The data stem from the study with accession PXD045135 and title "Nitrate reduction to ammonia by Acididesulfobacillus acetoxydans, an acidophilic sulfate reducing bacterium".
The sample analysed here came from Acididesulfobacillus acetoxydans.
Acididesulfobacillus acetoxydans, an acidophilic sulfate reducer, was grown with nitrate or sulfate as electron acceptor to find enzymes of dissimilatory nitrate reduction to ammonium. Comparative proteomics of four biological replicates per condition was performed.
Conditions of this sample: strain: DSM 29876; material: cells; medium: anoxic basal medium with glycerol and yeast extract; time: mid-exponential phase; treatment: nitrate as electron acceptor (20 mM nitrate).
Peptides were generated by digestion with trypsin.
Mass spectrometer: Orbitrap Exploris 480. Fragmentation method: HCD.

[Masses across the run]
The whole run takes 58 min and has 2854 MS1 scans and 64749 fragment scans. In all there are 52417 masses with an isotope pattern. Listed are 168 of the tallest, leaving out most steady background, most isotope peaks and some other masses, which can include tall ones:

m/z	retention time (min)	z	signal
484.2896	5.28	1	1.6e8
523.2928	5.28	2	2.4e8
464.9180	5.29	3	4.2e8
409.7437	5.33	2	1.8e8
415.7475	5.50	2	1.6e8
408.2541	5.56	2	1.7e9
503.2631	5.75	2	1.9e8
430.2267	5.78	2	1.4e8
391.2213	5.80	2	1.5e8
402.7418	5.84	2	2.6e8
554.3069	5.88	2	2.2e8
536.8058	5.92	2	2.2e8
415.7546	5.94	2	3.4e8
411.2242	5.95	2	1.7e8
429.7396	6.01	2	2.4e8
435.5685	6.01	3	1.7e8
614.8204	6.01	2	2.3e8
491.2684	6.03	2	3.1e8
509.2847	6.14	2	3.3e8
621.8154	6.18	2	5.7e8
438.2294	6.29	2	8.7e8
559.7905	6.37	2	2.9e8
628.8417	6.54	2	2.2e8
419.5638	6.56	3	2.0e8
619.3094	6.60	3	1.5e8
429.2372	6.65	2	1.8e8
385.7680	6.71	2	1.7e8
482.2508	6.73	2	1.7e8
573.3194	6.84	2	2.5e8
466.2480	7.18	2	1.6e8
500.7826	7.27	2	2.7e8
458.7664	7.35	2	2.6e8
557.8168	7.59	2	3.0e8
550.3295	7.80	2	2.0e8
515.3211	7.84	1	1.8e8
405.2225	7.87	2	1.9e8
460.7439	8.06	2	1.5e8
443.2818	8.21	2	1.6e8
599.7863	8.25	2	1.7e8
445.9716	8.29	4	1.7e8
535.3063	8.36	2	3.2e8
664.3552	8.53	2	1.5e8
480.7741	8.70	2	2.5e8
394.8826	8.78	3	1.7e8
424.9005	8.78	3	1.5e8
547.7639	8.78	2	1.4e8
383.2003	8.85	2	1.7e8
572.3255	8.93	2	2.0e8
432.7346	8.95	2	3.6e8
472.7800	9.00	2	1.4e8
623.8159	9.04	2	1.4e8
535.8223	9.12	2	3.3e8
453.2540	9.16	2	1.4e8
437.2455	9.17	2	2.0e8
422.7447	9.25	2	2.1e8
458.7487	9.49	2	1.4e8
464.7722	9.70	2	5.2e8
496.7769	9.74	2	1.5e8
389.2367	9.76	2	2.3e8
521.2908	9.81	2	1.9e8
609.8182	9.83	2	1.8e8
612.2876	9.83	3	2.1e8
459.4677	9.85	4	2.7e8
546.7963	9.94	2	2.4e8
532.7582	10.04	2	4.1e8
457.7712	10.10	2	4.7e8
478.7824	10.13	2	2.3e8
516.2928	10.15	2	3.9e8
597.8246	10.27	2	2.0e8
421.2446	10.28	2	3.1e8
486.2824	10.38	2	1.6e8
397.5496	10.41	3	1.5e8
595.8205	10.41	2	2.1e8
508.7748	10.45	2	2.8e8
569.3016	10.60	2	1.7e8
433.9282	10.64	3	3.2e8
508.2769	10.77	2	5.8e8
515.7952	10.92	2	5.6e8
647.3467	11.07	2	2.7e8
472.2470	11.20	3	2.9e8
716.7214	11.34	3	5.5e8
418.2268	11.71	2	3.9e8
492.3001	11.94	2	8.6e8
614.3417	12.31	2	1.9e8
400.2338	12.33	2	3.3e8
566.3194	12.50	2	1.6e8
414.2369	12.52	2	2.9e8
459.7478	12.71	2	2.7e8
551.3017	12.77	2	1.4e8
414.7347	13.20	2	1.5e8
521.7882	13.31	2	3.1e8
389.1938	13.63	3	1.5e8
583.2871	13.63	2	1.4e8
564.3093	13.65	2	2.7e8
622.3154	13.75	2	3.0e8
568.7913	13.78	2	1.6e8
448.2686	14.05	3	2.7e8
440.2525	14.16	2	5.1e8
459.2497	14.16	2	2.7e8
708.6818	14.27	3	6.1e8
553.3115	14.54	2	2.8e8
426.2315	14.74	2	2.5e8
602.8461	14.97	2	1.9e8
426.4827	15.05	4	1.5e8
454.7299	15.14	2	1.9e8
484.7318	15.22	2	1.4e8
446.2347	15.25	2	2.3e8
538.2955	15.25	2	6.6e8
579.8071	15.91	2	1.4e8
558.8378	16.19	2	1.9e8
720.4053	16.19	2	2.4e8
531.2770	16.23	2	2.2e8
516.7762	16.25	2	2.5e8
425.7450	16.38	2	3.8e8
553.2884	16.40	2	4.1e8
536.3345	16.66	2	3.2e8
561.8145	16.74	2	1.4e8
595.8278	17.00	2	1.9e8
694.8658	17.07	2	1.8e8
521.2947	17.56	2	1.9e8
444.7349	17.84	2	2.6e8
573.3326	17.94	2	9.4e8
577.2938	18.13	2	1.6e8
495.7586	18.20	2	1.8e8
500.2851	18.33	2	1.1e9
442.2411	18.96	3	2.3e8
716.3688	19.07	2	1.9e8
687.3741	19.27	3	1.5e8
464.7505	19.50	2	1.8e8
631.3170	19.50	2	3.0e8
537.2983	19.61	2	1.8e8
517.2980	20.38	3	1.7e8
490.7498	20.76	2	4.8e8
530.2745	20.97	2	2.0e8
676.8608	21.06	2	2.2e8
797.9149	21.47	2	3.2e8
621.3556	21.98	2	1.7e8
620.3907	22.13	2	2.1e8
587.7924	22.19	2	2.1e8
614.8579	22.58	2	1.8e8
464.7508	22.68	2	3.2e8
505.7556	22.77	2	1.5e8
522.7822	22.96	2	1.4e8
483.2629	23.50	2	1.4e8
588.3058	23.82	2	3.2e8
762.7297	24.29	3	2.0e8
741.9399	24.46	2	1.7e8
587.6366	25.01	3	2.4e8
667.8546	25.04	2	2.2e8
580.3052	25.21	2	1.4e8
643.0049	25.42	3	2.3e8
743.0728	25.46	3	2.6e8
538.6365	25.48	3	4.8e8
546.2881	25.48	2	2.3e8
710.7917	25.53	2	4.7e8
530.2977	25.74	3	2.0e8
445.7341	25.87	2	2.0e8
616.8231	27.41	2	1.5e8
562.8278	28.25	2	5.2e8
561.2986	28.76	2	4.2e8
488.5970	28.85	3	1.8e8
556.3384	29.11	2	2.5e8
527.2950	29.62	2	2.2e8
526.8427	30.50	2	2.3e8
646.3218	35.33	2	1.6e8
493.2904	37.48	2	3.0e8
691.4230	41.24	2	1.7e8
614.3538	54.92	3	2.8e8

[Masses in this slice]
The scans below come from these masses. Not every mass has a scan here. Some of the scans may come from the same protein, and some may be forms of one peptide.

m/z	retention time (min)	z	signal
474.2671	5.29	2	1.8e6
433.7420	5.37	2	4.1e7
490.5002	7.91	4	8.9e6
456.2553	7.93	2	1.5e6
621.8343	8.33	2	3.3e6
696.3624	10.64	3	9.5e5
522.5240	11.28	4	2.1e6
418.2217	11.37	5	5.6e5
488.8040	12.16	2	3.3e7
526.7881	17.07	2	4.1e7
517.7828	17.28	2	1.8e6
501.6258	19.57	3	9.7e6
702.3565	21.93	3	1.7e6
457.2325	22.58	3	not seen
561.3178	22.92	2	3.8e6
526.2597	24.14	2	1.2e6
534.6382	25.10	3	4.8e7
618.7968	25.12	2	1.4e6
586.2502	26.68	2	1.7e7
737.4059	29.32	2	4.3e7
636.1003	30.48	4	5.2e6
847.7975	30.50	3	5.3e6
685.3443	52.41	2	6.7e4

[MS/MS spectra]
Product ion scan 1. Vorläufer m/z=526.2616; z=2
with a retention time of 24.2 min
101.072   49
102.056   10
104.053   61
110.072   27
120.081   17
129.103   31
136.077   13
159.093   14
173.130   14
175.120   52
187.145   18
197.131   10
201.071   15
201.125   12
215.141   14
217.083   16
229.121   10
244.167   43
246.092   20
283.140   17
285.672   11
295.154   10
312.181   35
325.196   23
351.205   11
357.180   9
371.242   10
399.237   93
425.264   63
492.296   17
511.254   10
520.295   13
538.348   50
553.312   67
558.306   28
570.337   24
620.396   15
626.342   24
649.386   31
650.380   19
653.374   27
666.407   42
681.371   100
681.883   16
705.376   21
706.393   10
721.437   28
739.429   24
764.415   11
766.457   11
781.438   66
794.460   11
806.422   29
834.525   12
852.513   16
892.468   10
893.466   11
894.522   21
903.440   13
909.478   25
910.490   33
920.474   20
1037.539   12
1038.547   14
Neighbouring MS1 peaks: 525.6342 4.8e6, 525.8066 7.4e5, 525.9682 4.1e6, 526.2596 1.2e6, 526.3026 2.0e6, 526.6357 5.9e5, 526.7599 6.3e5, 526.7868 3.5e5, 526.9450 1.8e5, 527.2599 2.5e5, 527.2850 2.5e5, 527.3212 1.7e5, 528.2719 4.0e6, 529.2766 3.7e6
Peak identities: y2 +PK at 244.17, y4 +WQ at 558.31, y5 +F at 705.38, y6 +T at 806.42, y7 +N at 920.47, b2 +MN at 246.09, y1-H2O at 129.10, y7-NH3 at 903.44, Imm-Q at 101.07, Imm-M at 104.05, Imm-F at 120.08, Imm-W at 159.09
Proposed sequence: MNTFWQPK
Conf.: 0.99
Another precursor seems to contribute: RIEPGQLDQLLHR, 3+, precursor 525.63. Ions: y1 at 175.12, y2 at 312.18, b3 at 399.24, y3 at 425.26, y4 at 538.35, b5 at 553.31, y5 at 666.41, b6 at 681.37, y6 at 781.44, b7 at 794.46, y7 at 894.52, b8 at 909.48, b9 at 1037.54

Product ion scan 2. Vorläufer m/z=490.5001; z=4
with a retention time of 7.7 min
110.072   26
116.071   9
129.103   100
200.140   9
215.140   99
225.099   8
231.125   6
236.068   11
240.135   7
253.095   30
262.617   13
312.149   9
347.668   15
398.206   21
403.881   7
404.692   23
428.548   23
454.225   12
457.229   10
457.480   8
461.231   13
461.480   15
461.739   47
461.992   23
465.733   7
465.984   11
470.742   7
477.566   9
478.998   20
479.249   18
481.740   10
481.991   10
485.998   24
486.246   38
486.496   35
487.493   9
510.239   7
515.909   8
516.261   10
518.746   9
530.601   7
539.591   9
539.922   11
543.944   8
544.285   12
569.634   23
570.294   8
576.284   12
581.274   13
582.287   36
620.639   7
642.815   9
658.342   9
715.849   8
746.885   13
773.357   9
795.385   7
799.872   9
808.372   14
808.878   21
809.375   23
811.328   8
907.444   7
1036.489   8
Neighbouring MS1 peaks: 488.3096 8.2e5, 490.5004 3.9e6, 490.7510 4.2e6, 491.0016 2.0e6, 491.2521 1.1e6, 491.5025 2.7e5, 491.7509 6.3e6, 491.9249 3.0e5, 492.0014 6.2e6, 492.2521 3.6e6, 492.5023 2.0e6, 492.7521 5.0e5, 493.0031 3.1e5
Peak identities: y2 +PV at 215.14, y6 at 658.34, y7++ +H at 398.21, y15+++ at 569.63, b2 +DH at 253.10, b4++ +DR at 262.62, b5++ +V at 312.15, b6++ +A at 347.67, b7 +N at 808.37, b7++ at 404.69, b8 +V at 907.44, b8++ at 454.23, b9 +E at 1036.49, b9++ at 518.75, b12++ +KHE at 715.85, b12+++ at 477.57, b13++ +D at 773.36, b13+++ at 515.91, b14++ +A at 808.88, b14+++ at 539.59, b15+++ +K at 582.29, b9-NH3++ at 510.24, b11-NH3++ at 642.82, b14-H2O++ at 799.87, a2 at 225.10, precursor-H2O++++ at 486.00, precursor-NH3++++ at 486.25, internal AK at 200.14, Imm-H at 110.07, precursor-NH3++++ isotope at 486.50, b14+++ isotope at 539.92, b14++ isotope at 809.38
Proposed sequence: DHDRVANVEKHEDAKPV
Conf.: 0.99

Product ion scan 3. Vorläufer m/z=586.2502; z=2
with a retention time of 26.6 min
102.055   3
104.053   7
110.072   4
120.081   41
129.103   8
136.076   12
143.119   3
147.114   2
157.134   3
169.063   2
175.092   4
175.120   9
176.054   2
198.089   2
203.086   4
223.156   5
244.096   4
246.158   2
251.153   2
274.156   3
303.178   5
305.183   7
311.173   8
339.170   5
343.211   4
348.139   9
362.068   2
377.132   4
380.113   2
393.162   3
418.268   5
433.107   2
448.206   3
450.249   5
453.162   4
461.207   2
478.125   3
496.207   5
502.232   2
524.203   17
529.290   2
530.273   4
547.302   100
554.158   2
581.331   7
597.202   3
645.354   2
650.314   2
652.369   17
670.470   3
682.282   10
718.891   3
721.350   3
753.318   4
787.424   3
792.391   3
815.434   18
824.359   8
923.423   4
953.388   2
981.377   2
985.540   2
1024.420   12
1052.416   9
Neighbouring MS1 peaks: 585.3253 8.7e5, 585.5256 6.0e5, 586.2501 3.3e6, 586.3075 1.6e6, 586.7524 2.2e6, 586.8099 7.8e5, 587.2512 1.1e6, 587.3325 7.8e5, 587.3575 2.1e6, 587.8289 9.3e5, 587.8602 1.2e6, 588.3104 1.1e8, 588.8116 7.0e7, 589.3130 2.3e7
Peak identities: no ion series assigned
Proposed sequence: no peptide assigned
A peptide near this m/z would explain some peaks: EGGLYAYLGTK, 2+, precursor 586.31. Ions: y1 at 147.11, y3 at 305.18, y4 at 418.27, y5 at 581.33, y6 at 652.37, y7 at 815.43, y9 at 985.54

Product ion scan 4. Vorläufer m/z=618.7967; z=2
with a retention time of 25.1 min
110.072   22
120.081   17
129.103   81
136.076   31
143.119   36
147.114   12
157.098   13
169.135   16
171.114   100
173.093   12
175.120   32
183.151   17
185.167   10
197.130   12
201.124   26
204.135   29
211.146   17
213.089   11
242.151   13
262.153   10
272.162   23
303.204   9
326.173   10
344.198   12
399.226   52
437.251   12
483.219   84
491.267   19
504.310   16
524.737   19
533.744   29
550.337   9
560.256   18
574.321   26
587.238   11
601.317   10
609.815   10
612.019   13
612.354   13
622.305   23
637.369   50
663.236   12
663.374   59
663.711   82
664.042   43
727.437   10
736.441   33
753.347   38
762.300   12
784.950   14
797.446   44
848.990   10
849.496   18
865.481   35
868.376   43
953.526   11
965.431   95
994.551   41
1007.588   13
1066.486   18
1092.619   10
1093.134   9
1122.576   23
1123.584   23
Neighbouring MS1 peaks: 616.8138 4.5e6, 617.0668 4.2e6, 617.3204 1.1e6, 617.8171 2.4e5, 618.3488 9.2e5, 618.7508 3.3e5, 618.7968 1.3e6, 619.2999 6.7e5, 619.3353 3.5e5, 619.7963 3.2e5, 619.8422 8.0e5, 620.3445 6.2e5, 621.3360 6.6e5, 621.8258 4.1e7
Peak identities: y1 +K at 147.11, y2 +G at 204.14, y3 +V at 303.20, y5 +GM at 491.27, y6 +M at 622.31, y7 +M at 753.35, y8 +D at 868.38, y9 +P at 965.43, y9++ at 483.22, y10 +T at 1066.49, y10++ at 533.74, b2 +VA at 171.11, b3 +T at 272.16, y1-H2O at 129.10, y10-H2O++ at 524.74, y11-H2O++ at 560.26, a2 at 143.12, internal PDMMGM at 663.24
Proposed sequence: VATPDMMGMVGK
Conf.: 0.99

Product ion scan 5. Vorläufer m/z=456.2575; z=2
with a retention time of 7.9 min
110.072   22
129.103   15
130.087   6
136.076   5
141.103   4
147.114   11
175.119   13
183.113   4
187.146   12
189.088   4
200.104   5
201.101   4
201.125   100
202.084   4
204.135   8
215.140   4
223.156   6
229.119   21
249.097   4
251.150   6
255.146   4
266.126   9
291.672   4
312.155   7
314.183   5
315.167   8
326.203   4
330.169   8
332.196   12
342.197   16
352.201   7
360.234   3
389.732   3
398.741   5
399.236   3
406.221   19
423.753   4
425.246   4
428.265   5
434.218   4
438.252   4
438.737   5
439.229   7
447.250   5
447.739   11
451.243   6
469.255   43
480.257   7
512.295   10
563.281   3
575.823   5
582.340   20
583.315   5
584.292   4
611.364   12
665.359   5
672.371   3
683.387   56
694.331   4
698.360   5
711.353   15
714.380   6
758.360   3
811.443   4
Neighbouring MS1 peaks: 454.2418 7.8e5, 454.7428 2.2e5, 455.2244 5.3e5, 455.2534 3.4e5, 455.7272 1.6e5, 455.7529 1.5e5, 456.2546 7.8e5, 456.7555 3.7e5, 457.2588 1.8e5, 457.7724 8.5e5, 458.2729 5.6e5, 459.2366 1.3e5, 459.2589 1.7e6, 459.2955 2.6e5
Peak identities: y1 +K at 147.11, y2 +G at 204.14, y3 +Q at 332.20, y4 +H at 469.26, y5 +L at 582.34, y5++ at 291.67, y6 +T at 683.39, y6++ at 342.20, y7++ +L at 398.74, b2 +DL at 229.12, b3 +T at 330.17, y1-H2O at 129.10, y1-NH3 at 130.09, y3-H2O at 314.18, y3-NH3 at 315.17, y4-H2O at 451.24, y7-H2O++ at 389.73, b3-H2O at 312.16, b4-H2O at 425.25, a2 at 201.13, precursor-H2O++ at 447.25, precursor-NH3++ at 447.74, internal LT-CO at 187.15, internal LT at 215.14, internal LH-CO at 223.16, internal LH at 251.15, internal HQ at 266.13, internal TLH at 352.20, internal TLHQ at 480.26, Imm-H at 110.07
Proposed sequence: DLTLHQGK
Conf.: 0.90

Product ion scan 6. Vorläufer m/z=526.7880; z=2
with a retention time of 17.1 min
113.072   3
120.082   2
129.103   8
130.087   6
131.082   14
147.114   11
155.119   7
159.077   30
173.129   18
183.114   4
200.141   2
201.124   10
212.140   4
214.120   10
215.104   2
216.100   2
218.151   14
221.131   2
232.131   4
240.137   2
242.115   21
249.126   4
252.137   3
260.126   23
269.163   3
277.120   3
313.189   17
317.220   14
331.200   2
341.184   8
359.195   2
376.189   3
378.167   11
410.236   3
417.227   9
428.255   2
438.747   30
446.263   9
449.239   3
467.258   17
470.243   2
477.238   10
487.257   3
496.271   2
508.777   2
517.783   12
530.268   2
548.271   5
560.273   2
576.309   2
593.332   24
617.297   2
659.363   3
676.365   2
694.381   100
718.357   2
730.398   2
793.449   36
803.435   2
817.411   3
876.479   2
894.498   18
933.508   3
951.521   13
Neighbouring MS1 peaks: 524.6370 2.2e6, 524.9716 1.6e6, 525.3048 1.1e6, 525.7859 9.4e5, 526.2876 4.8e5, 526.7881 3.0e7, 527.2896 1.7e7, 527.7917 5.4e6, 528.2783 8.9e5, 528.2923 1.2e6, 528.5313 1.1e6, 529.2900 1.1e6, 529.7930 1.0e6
Peak identities: y1 +K at 147.11, y2 +A at 218.15, y3 +V at 317.22, y4 +E at 446.26, y5 +F at 593.33, y6 +T at 694.38, y7 +V at 793.45, y8 +T at 894.50, y9 +G at 951.52, b2 +TG at 159.08, b3 +T at 260.13, b4 +V at 359.20, y1-H2O at 129.10, y1-NH3 at 130.09, y2-H2O at 200.14, y2-NH3 at 201.12, y4-H2O at 428.26, y5-NH3 at 576.31, y6-H2O at 676.37, y8-H2O at 876.48, y8-H2O++ at 438.75, y9-H2O at 933.51, y9-H2O++ at 467.26, b3-H2O at 242.12, b4-H2O at 341.18, b8-H2O at 817.41, a2 at 131.08, a3 at 232.13, a4 at 331.20, precursor-H2O++ at 517.78, internal TF-CO at 221.13, internal TF at 249.13, internal FE at 277.12, internal FEV at 376.19, internal TFE at 378.17, internal TVTF at 449.24, internal VTFE at 477.24, Imm-F at 120.08
Proposed sequence: TGTVTFEVAK
Conf.: 0.99

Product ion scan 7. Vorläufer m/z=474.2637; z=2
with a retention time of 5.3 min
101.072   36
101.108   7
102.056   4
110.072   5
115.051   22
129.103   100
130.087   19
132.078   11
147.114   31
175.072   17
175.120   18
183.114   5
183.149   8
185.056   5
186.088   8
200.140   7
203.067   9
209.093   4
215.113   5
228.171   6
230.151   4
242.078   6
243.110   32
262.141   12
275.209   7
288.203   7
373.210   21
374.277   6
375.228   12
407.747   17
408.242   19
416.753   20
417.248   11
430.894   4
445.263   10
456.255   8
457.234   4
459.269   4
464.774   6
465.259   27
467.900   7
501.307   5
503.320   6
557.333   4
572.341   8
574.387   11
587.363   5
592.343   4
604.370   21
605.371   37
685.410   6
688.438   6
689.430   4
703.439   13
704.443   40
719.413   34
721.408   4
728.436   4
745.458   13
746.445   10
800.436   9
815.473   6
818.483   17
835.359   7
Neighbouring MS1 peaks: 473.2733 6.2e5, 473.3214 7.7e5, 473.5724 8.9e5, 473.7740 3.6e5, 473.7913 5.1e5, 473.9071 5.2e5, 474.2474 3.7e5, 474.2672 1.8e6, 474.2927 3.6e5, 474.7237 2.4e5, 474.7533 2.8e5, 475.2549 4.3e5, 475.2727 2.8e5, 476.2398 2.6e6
Peak identities: y1 +K at 147.11, y2 +K at 275.21, y3 +V at 374.28, y5 +SI at 574.39, y6 +N at 688.44, y7 +G at 745.46, y8++ +S at 416.75, b2 +DS at 203.07, y1-H2O at 129.10, y1-NH3 at 130.09, y7-NH3 at 728.44, y8-NH3 at 815.47, y8-H2O++ at 407.75, y8-NH3++ at 408.24, b2-H2O at 185.06, b3-H2O at 242.08, a2 at 175.07, precursor-H2O++ at 465.26, Imm-K at 101.11
Proposed sequence: DSGNSIVKK
Conf.: 0.99

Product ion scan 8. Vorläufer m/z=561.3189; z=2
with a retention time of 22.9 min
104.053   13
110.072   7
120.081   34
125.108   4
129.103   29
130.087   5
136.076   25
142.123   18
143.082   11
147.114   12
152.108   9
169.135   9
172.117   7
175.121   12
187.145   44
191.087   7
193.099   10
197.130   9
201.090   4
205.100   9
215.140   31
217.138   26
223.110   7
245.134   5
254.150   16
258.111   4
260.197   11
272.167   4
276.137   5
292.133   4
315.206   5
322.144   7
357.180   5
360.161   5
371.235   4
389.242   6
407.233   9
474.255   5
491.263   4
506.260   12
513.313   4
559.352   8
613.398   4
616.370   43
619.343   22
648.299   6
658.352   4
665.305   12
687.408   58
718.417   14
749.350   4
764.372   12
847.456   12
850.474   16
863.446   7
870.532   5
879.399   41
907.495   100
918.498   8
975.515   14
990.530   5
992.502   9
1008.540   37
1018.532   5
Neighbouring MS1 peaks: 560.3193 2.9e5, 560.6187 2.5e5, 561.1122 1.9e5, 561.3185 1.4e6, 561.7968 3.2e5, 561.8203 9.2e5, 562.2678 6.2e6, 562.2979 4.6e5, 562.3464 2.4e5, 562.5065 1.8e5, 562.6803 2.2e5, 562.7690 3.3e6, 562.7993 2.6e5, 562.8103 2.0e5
Peak identities: y1 +K at 147.11, y2 +L at 260.20, y3 +E at 389.24, y5 +GL at 559.35, y6 +G at 616.37, y7 +A at 687.41, y8 +Y at 850.47, y9 +G at 907.50, y10 +T at 1008.54, b2 +LT at 215.14, b5 +GYA at 506.26, b10 at 975.52, y1-H2O at 129.10, y1-NH3 at 130.09, y3-H2O at 371.24, y10-H2O at 990.53, b2-H2O at 197.13, b3-H2O at 254.15, a2 at 187.15, internal GYA at 292.13, internal TGY at 322.14, internal GGLE at 357.18, Imm-Y at 136.08
Proposed sequence: LTGYAGGLELK
Conf.: 0.99
Another precursor seems to contribute: FGAEVLETTR, 2+, precursor 561.80. Ions: y1 at 175.12, b2 at 205.10, b3 at 276.14, y5 at 619.34, y6 at 718.42, y7 at 847.46, y8 at 918.50

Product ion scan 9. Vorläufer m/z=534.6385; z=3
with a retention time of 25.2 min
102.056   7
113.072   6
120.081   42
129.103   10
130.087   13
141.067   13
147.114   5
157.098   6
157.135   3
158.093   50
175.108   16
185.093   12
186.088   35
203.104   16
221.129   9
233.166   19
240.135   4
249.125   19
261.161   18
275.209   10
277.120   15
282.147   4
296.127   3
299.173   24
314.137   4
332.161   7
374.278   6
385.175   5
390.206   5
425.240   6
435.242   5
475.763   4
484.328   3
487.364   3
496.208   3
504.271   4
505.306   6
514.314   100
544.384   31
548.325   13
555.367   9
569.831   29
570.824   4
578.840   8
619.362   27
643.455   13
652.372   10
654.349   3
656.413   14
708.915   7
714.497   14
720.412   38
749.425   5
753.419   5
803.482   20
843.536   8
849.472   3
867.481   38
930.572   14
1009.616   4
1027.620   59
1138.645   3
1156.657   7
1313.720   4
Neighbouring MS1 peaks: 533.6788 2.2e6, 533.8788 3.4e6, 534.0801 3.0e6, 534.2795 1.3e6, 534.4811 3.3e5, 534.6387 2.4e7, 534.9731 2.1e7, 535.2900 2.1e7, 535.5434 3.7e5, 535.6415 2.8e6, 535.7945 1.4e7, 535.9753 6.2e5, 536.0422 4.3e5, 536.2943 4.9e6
Peak identities: y1 +K at 147.11, y2 +K at 275.21, y3 +V at 374.28, y4 +I at 487.36, y5 +G at 544.38, y6 +V at 643.46, y7 +A at 714.50, y8 +E at 843.54, y9 +S at 930.57, y10 +P at 1027.62, y10++ at 514.31, y11 +E at 1156.66, y11++ at 578.84, y12++ +F at 652.37, y13++ +L at 708.92, b2 +NA at 186.09, b3 +L at 299.17, y1-H2O at 129.10, y1-NH3 at 130.09, y10-H2O at 1009.62, y10-H2O++ at 505.31, y11-H2O at 1138.65, y11-H2O++ at 569.83, b3-NH3 at 282.15, a2 at 158.09, internal VG at 157.10, internal PS at 185.09, internal LF-CO at 233.17, internal FE-CO at 249.13, internal LF at 261.16, internal FE at 277.12, internal EPS-H2O at 296.13, internal EPS at 314.14, internal PSEA at 385.18, internal LFE at 390.21, Imm-E at 102.06, Imm-F at 120.08
Proposed sequence: NALFEPSEAVGIVKK
Conf.: 0.99

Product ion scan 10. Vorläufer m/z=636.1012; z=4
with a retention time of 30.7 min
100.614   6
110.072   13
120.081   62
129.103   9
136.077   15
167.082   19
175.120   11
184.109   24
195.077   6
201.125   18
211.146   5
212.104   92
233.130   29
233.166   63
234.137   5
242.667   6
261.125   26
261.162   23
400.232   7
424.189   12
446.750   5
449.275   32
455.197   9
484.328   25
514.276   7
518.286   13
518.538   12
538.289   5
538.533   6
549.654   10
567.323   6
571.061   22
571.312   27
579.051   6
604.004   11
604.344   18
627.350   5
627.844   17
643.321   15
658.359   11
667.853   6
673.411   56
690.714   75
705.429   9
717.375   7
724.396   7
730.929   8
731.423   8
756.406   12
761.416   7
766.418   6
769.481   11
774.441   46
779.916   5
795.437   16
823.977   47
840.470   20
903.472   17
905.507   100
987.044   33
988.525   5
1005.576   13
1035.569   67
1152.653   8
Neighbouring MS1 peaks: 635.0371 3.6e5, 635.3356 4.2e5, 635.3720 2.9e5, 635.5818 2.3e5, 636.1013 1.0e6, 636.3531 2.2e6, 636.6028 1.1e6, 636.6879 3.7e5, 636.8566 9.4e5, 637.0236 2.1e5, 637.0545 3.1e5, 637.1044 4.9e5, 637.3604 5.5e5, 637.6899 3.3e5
Peak identities: y1 +R at 175.12, y4 +PLV at 484.33, y4++ at 242.67, y12++ at 673.41, y12+++ at 449.28, y13++ +D at 730.93, y14++ +S at 774.44, y15++ +V at 823.98, y15+++ at 549.65, y16++ +Y at 905.51, y16+++ at 604.00, y17++ +Y at 987.04, y17+++ at 658.36, y18++ +P at 1035.57, y18+++ at 690.71, y20++++ +PN at 571.06, b2 +FL at 261.16, a2 at 233.17, internal PN-CO at 184.11, internal LP at 211.15, internal PN at 212.10, internal PY-CO at 233.13, internal PY at 261.13, internal PYY at 424.19, Imm-H at 110.07, Imm-F at 120.08, Imm-Y at 136.08, y20++++ isotope at 571.31, y16+++ isotope at 604.34
Proposed sequence: FLPNPYYVSDLRPLTGSHPLVR
Conf.: 0.90
Another precursor seems to contribute: DIPDRVVPIFIENPQR, 3+, precursor 636.69. Ions: y3 at 400.23, y4 at 514.28, y5 at 643.32, y6 at 756.41, b7 at 795.44, y7 at 903.47, b9 at 1005.58, b10 at 1152.65

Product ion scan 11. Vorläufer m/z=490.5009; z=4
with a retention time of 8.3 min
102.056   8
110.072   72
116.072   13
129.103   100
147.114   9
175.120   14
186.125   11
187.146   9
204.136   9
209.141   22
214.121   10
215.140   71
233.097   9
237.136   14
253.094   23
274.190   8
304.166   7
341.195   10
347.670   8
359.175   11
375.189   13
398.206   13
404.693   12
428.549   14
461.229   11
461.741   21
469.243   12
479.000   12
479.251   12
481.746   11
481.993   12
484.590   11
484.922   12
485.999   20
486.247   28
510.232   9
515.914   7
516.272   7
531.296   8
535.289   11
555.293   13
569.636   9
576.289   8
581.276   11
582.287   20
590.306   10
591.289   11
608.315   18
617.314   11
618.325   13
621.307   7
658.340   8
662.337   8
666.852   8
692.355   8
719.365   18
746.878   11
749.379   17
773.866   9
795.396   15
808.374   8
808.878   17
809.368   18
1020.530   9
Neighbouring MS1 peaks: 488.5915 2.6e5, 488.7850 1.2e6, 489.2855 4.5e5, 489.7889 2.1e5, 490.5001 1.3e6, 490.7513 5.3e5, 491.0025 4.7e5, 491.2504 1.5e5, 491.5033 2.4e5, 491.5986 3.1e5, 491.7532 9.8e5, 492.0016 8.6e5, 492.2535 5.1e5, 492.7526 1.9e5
The same precursor as scan 2. Recurring here: that scan's b7++, b13+++, b14++, b15+++, y2, y6, y7++ and y15+++.
Peak identities: y2 +PV at 215.14, y6 at 658.34, y7 +H at 795.40, y7++ at 398.21, y13+++ at 479.25, y14+++ +R at 531.30, y15+++ +D at 569.64, y16++++ +H at 461.74, b2 +DH at 253.09, b6++ at 347.67, b7 +N at 808.37, b7++ at 404.69, b13+++ at 515.91, b14++ +A at 808.88, b15+++ +K at 582.29, b9-NH3++ at 510.23, precursor-H2O++++ at 486.00, precursor-NH3++++ at 486.25, Imm-E at 102.06, Imm-H at 110.07
Proposed sequence: DHDRVANVEKHEDAKPV
Conf.: 0.99

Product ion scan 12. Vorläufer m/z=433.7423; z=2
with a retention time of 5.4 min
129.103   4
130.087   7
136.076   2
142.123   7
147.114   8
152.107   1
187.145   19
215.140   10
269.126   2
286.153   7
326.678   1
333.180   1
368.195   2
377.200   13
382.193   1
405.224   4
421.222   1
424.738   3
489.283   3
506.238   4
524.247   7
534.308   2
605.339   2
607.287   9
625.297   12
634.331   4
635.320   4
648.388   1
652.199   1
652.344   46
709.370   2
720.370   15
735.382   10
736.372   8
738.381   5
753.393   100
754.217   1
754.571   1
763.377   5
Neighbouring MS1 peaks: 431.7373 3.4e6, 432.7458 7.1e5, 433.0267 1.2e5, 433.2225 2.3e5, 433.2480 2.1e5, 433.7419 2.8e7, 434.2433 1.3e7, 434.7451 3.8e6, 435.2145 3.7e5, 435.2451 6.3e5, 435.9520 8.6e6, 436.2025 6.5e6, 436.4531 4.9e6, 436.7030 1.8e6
Peak identities: y1 +K at 147.11, y3 +AD at 333.18, y4 +R at 489.28, y5 +Y at 652.34, y5++ at 326.68, y6 +T at 753.39, y6++ at 377.20, b2 +IT at 215.14, b4 +YR at 534.31, b5 +A at 605.34, b6 +D at 720.37, y1-H2O at 129.10, y1-NH3 at 130.09, y5-H2O at 634.33, y5-NH3 at 635.32, y6-H2O at 735.38, y6-NH3 at 736.37, y6-H2O++ at 368.20, a2 at 187.15, precursor-H2O++ at 424.74, internal TYR at 421.22, internal YRAD at 506.24, Imm-Y at 136.08
Proposed sequence: ITYRADK
Conf.: 0.99

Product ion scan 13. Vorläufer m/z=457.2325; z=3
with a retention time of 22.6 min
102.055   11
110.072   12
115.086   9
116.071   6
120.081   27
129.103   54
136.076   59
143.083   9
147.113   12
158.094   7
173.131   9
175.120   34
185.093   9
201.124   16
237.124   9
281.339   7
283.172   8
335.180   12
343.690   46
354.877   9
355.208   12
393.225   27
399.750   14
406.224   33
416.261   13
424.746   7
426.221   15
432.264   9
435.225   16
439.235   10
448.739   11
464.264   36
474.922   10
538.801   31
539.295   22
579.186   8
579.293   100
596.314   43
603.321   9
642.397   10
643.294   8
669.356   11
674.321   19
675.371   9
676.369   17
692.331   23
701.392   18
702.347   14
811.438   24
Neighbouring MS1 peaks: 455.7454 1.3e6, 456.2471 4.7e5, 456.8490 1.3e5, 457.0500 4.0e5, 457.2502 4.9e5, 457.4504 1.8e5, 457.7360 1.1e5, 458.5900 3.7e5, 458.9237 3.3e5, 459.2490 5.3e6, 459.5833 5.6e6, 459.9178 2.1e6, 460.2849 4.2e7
Peak identities: y1 +R at 175.12, y3 +AF at 393.23, y4 +A at 464.26, y5 +D at 579.29, b6 at 692.33, y1-NH3 at 158.09, b6-H2O at 674.32, Imm-E at 102.06, Imm-F at 120.08
Proposed sequence: AKFDETVDAAFR
Conf.: 0.90

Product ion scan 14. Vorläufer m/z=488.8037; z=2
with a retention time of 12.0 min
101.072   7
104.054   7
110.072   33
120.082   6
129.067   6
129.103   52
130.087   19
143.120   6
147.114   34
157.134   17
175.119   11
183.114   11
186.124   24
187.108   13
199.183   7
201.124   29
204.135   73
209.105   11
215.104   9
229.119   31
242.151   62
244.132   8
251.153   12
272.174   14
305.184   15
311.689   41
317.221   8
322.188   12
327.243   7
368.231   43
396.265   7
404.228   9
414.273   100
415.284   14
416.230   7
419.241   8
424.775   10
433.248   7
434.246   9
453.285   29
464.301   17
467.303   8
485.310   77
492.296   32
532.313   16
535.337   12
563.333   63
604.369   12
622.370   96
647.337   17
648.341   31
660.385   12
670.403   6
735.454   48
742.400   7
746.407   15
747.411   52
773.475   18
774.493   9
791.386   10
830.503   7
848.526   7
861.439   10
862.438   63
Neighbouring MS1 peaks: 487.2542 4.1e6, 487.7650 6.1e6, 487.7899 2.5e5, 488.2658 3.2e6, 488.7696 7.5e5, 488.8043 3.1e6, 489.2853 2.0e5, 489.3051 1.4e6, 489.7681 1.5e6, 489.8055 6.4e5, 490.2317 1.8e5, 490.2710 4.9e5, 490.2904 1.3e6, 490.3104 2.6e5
Peak identities: y1 +K at 147.11, y2 +G at 204.14, y3 +I at 317.22, y4 +P at 414.27, y5 +A at 485.31, y6 +H at 622.37, y6++ at 311.69, y7 +I at 735.45, y7++ at 368.23, y8++ +I at 424.78, y9++ +G at 453.29, b2 +AG at 129.07, b3 +I at 242.15, b5 +IH at 492.30, b6 +A at 563.33, b7 +P at 660.39, b8 +I at 773.48, y1-H2O at 129.10, y1-NH3 at 130.09, y2-H2O at 186.12, y2-NH3 at 187.11, y4-H2O at 396.27, a2 at 101.07, a5 at 464.30, a6 at 535.34, internal HA at 209.11, internal IH at 251.15, internal IHA at 322.19, internal IHAP at 419.24, Imm-H at 110.07
Proposed sequence: AGIIHAPIGK
Conf.: 0.99
Another precursor seems to contribute: IDVDVQTGK, 2+, precursor 487.76. Ions: b2 at 229.12, y3 at 305.18, y5 at 532.31, y6 at 647.34, y7 at 746.41, y8 at 861.44

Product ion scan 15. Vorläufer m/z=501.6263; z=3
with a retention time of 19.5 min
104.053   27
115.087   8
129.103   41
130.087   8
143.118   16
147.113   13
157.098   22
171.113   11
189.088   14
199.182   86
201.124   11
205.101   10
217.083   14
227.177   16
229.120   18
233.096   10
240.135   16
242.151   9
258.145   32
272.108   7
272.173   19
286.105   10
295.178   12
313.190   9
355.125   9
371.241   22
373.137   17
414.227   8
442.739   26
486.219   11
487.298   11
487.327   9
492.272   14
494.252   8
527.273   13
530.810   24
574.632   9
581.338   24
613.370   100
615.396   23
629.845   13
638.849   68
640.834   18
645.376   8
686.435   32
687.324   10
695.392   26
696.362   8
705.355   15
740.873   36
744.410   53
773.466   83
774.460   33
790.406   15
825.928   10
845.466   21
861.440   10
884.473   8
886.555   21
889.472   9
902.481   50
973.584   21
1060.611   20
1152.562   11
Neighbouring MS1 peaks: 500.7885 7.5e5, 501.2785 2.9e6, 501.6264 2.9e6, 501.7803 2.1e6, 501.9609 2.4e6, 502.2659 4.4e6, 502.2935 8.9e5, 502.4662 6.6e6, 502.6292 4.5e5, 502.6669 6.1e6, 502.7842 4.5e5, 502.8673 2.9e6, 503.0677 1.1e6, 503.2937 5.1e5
Peak identities: y1 +K at 147.11, y5 at 615.40, y6 +A at 686.44, y7 +S at 773.47, y8 +L at 886.56, y9 +S at 973.58, y9++ at 487.30, y10 +S at 1060.61, y10++ at 530.81, y11++ +T at 581.34, y12++ +D at 638.85, y13++ +I at 695.39, b2 +II at 227.18, y1-H2O at 129.10, y1-NH3 at 130.09, y12-H2O++ at 629.85, a2 at 199.18, internal QAL at 313.19
Proposed sequence: IIDTSSLSAQALRK
Conf.: 0.99
Another precursor seems to contribute: VGTMIEVPR, 2+, precursor 501.28. Ions: b2 at 157.10, b3 at 258.15, y2 at 272.17, y3 at 371.24, y5 at 613.37, y6 at 744.41, y8 at 902.48

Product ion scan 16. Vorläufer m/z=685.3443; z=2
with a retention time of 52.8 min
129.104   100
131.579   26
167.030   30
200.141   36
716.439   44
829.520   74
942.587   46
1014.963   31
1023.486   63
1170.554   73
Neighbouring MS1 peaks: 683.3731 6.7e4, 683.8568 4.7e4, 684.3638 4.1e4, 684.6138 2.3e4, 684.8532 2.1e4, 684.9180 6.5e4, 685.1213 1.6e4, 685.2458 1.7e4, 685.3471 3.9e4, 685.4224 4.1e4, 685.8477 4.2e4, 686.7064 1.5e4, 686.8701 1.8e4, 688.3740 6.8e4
Peak identities: y9 at 1023.49, y10 +F at 1170.55, b2 +AK at 200.14
Proposed sequence: AKFDETVDAAFR
Conf.: 0.60

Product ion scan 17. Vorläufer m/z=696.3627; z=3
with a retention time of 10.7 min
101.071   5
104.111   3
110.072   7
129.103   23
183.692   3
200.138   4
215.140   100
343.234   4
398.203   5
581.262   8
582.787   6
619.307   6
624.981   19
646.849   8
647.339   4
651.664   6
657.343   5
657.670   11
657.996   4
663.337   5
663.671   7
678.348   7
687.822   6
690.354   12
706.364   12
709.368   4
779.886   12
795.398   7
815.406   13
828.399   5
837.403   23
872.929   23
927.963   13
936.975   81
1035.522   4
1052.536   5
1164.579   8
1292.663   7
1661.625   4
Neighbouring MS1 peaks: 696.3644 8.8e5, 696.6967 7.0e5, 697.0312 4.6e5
Relative to scan 11, this peptide measures about 128.09 Da heavier. Recurring here: scan 11's y2, y7 and y7++. Moved by the same mass, divided by the ion's charge: that scan's b14++ to 872.93 (b15++ here).
Peak identities: y2 +PV at 215.14, y3 +K at 343.23, y7 at 795.40, y7++ at 398.20, y9 +EK at 1052.54, b9 at 1035.52, b10 +E at 1164.58, b10++ at 582.79, b11 +K at 1292.66, b11++ at 646.85, b13++ +HE at 779.89, b14++ +D at 837.40, b15++ +A at 872.93, b16++ +K at 936.98, y13-H2O++ at 709.37, b12-H2O++ at 706.36, b14-H2O++ at 828.40, b16-H2O++ at 927.96, precursor-H2O+++ at 690.35, internal AK at 200.14, Imm-H at 110.07
Proposed sequence: KDHDRVANVEKHEDAKPV
Conf.: 0.90

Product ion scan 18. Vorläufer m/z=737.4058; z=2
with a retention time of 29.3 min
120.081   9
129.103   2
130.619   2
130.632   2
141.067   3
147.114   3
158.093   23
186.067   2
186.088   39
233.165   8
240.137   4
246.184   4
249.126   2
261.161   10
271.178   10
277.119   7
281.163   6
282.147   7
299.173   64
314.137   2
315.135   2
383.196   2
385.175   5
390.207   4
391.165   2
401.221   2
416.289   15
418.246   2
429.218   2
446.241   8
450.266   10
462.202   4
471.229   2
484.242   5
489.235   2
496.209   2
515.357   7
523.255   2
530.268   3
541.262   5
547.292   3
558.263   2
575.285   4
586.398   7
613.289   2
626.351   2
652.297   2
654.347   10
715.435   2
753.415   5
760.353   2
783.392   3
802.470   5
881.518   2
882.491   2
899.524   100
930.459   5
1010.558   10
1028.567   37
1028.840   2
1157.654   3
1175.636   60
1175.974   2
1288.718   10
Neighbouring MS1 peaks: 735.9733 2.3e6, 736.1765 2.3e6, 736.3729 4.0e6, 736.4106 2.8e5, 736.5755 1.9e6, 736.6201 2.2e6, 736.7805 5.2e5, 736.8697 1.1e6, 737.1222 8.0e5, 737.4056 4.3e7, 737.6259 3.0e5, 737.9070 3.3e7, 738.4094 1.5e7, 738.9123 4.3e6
Against scan 9, this peptide measures about 128.10 Da lighter. Recurring here: scan 9's b2, b3 and y1. Moved by the same mass: scan 9's y3 to 246.18 (y2 here), y5 to 416.29 (y4 here), y6 to 515.36 (y5 here), y7 to 586.40 (y6 here), y8 to 715.44 (y7 here).
Peak identities: y1 +K at 147.11, y2 +V at 246.18, y4 +GI at 416.29, y5 +V at 515.36, y6 +A at 586.40, y7 +E at 715.44, y8 +S at 802.47, y9 +P at 899.52, y9++ at 450.27, y10 +E at 1028.57, y11 +F at 1175.64, y12 +L at 1288.72, b2 +NA at 186.09, b3 +L at 299.17, b4 +F at 446.24, b5 +E at 575.29, y1-H2O at 129.10, y9-H2O at 881.52, y9-NH3 at 882.49, y10-H2O at 1010.56, b3-H2O at 281.16, b3-NH3 at 282.15, b4-NH3 at 429.22, b5-NH3 at 558.26, a2 at 158.09, a3 at 271.18, a4 at 418.25, a5 at 547.29, internal LF-CO at 233.17, internal FE-CO at 249.13, internal LF at 261.16, internal FE at 277.12, internal EPS at 314.14, internal PSEA at 385.18, internal LFE at 390.21, internal PSEAV at 484.24, internal PSEAVG at 541.26, Imm-F at 120.08
Proposed sequence: NALFEPSEAVGIVK
Conf.: 0.99

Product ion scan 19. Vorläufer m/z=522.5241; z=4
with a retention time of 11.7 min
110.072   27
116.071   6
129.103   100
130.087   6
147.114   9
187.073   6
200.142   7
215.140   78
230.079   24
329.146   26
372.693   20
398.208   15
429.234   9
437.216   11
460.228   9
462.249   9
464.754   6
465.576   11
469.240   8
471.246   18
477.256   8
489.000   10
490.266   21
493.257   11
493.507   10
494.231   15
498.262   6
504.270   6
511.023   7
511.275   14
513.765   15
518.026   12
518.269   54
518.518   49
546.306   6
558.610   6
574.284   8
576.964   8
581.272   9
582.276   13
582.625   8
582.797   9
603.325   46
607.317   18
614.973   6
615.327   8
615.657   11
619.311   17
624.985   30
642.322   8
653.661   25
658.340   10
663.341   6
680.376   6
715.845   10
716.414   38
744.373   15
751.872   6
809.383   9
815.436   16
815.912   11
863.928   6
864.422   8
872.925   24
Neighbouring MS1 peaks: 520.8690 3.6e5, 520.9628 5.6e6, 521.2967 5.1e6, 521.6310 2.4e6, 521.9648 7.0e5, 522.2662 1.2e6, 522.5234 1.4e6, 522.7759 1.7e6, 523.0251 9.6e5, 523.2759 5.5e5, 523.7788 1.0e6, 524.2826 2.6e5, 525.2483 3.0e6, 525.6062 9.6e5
The same neutral mass as scan 17, in a different charge state. The peaks in common include scan 17's b10++, b15++, y2 and y7++.
Peak identities: y2 +PV at 215.14, y6 at 658.34, y7++ +H at 398.21, y8++ +K at 462.25, y16+++ at 615.33, y17+++ +D at 653.66, b9++ at 518.27, b10++ +E at 582.80, b12+++ +KH at 477.26, b14+++ +ED at 558.61, b15++ +A at 872.93, b15+++ at 582.28, b16+++ +K at 624.99, b8-NH3++ at 460.23, b10-NH3++ at 574.28, b15-H2O++ at 863.93, b15-NH3++ at 864.42, precursor-H2O++++ at 518.03, Imm-H at 110.07, y16+++ isotope at 615.66
Proposed sequence: KDHDRVANVEKHEDAKPV
Conf.: 0.99
Another precursor seems to contribute: DALHLAM(ox)EK, 2+, precursor 522.27. Ions: y1 at 147.11, b2 at 187.07, b4 at 437.22, y4 at 494.23, y5 at 607.32, y6 at 744.37

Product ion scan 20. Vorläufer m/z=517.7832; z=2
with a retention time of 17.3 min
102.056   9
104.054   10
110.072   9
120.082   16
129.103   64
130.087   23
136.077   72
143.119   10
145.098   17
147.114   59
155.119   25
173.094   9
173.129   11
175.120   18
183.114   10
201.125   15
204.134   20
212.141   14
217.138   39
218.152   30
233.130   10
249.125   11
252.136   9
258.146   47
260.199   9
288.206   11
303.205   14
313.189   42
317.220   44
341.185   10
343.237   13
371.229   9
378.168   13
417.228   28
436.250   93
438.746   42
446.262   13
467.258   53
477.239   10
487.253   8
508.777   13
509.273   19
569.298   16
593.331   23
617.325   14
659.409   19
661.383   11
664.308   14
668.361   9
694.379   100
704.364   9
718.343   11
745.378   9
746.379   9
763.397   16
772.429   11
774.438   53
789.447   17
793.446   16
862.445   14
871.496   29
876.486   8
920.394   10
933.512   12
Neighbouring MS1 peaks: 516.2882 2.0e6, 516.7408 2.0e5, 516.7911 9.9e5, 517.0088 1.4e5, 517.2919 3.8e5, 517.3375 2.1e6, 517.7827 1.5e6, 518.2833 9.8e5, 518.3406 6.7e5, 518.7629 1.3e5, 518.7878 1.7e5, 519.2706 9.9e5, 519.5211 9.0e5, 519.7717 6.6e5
Against scan 6, this peptide measures about 18.01 Da lighter. Shared peaks include scan 6's y1, y2, y3, y4, y5, y6 and y7. Shifted by that mass: that scan's b4 to 341.19, y8 to 876.49, y9 to 933.51.
Peak identities: y1 +K at 147.11, y2 +A at 218.15, y3 +V at 317.22, y4 +E at 446.26, y5 +F at 593.33, y6 +T at 694.38, y7 +V at 793.45, y8 +T(-h2o) at 876.49, y8++ at 438.75, y9 +G at 933.51, y9++ at 467.26, b4 at 341.19, b7 +TFE at 718.34, y1-H2O at 129.10, y1-NH3 at 130.09, y2-NH3 at 201.13, a4 at 313.19, precursor-H2O++ at 508.78, precursor-NH3++ at 509.27, internal TFE at 378.17, internal VTFE at 477.24, Imm-E at 102.06, Imm-F at 120.08
Proposed sequence: TGT(-h2o)VTFEVAK
Conf.: 0.85

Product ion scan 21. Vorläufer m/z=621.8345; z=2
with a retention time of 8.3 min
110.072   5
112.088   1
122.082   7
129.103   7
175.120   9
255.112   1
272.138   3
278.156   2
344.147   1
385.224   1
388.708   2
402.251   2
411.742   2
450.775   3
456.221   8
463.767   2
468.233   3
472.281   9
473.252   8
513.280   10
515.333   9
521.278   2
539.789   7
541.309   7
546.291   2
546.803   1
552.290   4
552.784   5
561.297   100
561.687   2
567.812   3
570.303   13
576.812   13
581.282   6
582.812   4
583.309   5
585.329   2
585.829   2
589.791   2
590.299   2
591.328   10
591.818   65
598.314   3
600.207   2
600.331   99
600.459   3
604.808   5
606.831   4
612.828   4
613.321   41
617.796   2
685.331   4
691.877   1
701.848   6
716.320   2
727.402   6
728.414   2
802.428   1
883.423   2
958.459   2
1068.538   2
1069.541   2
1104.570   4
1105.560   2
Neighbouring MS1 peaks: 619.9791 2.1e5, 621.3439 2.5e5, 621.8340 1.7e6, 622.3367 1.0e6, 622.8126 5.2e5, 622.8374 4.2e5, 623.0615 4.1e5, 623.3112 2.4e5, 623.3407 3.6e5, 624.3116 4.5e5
Peak identities: no ion series assigned
Proposed sequence: no peptide assigned

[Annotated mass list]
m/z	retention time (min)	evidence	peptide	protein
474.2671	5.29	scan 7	DSGNSIVKK	Uncharacterized protein (A0A8S0VVS4)
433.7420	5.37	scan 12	ITYRADK	rplA
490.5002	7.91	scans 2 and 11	DHDRVANVEKHEDAKPV	Uncharacterized protein (A0A8S0VVS4)
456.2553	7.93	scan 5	DLTLHQGK	CoA-substrate-specific enzyme activase domain protein (A0A8S0W230)
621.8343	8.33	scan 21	unknown	-
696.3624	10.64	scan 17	KDHDRVANVEKHEDAKPV	Uncharacterized protein (A0A8S0VVS4)
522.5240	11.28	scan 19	KDHDRVANVEKHEDAKPV	Uncharacterized protein (A0A8S0VVS4)
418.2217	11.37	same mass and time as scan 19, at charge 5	KDHDRVANVEKHEDAKPV	Uncharacterized protein (A0A8S0VVS4)
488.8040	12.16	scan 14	AGIIHAPIGK	rplA
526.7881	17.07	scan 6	TGTVTFEVAK	rplA
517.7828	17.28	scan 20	TGT(-h2o)VTFEVAK	rplA
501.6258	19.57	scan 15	IIDTSSLSAQALRK	RNase adapter protein RapZ [rapZ] (A0A8S0X315)
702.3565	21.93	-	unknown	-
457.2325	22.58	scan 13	AKFDETVDAAFR	rplA
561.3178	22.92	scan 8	LTGYAGGLELK	Methylated-DNA--protein-cysteine methyltransferase (A0A8S0XVN8)
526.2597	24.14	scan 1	MNTFWQPK	Uncharacterized protein (A0A8S0VVS4)
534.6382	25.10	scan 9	NALFEPSEAVGIVKK	rplA
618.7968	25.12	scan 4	VATPDMMGMVGK	rplA
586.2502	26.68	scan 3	unknown	-
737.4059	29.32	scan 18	NALFEPSEAVGIVK	rplA
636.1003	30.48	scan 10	FLPNPYYVSDLRPLTGSHPLVR	RNase adapter protein RapZ [rapZ] (A0A8S0X315)
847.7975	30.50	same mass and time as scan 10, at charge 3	FLPNPYYVSDLRPLTGSHPLVR	RNase adapter protein RapZ [rapZ] (A0A8S0X315)
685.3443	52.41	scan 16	AKFDETVDAAFR (uncertain)	rplA, if the peptide is right

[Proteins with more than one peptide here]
- Scans 1, 2, 7, 11, 17 and 19: 4 peptides of Uncharacterized protein (DEACI_0712, A0A8S0VVS4). These scans cover residues 1-8 and 190-215 of its 215 residues.
- Scans 4, 6, 9, 12, 13, 14, 18 and 20: 7 peptides of Large ribosomal subunit protein uL1 (rplA, A0A8S0X3I8). These scans cover residues 18-32, 36-47, 115-126, 142-151 and 161-177 of its 230 residues. Scan 16 may belong here too.
- Scans 10 and 15: 2 peptides of RNase adapter protein RapZ [rapZ] (DEACI_0317, A0A8S0X315). These scans cover residues 143-156 and 196-217 of its 296 residues.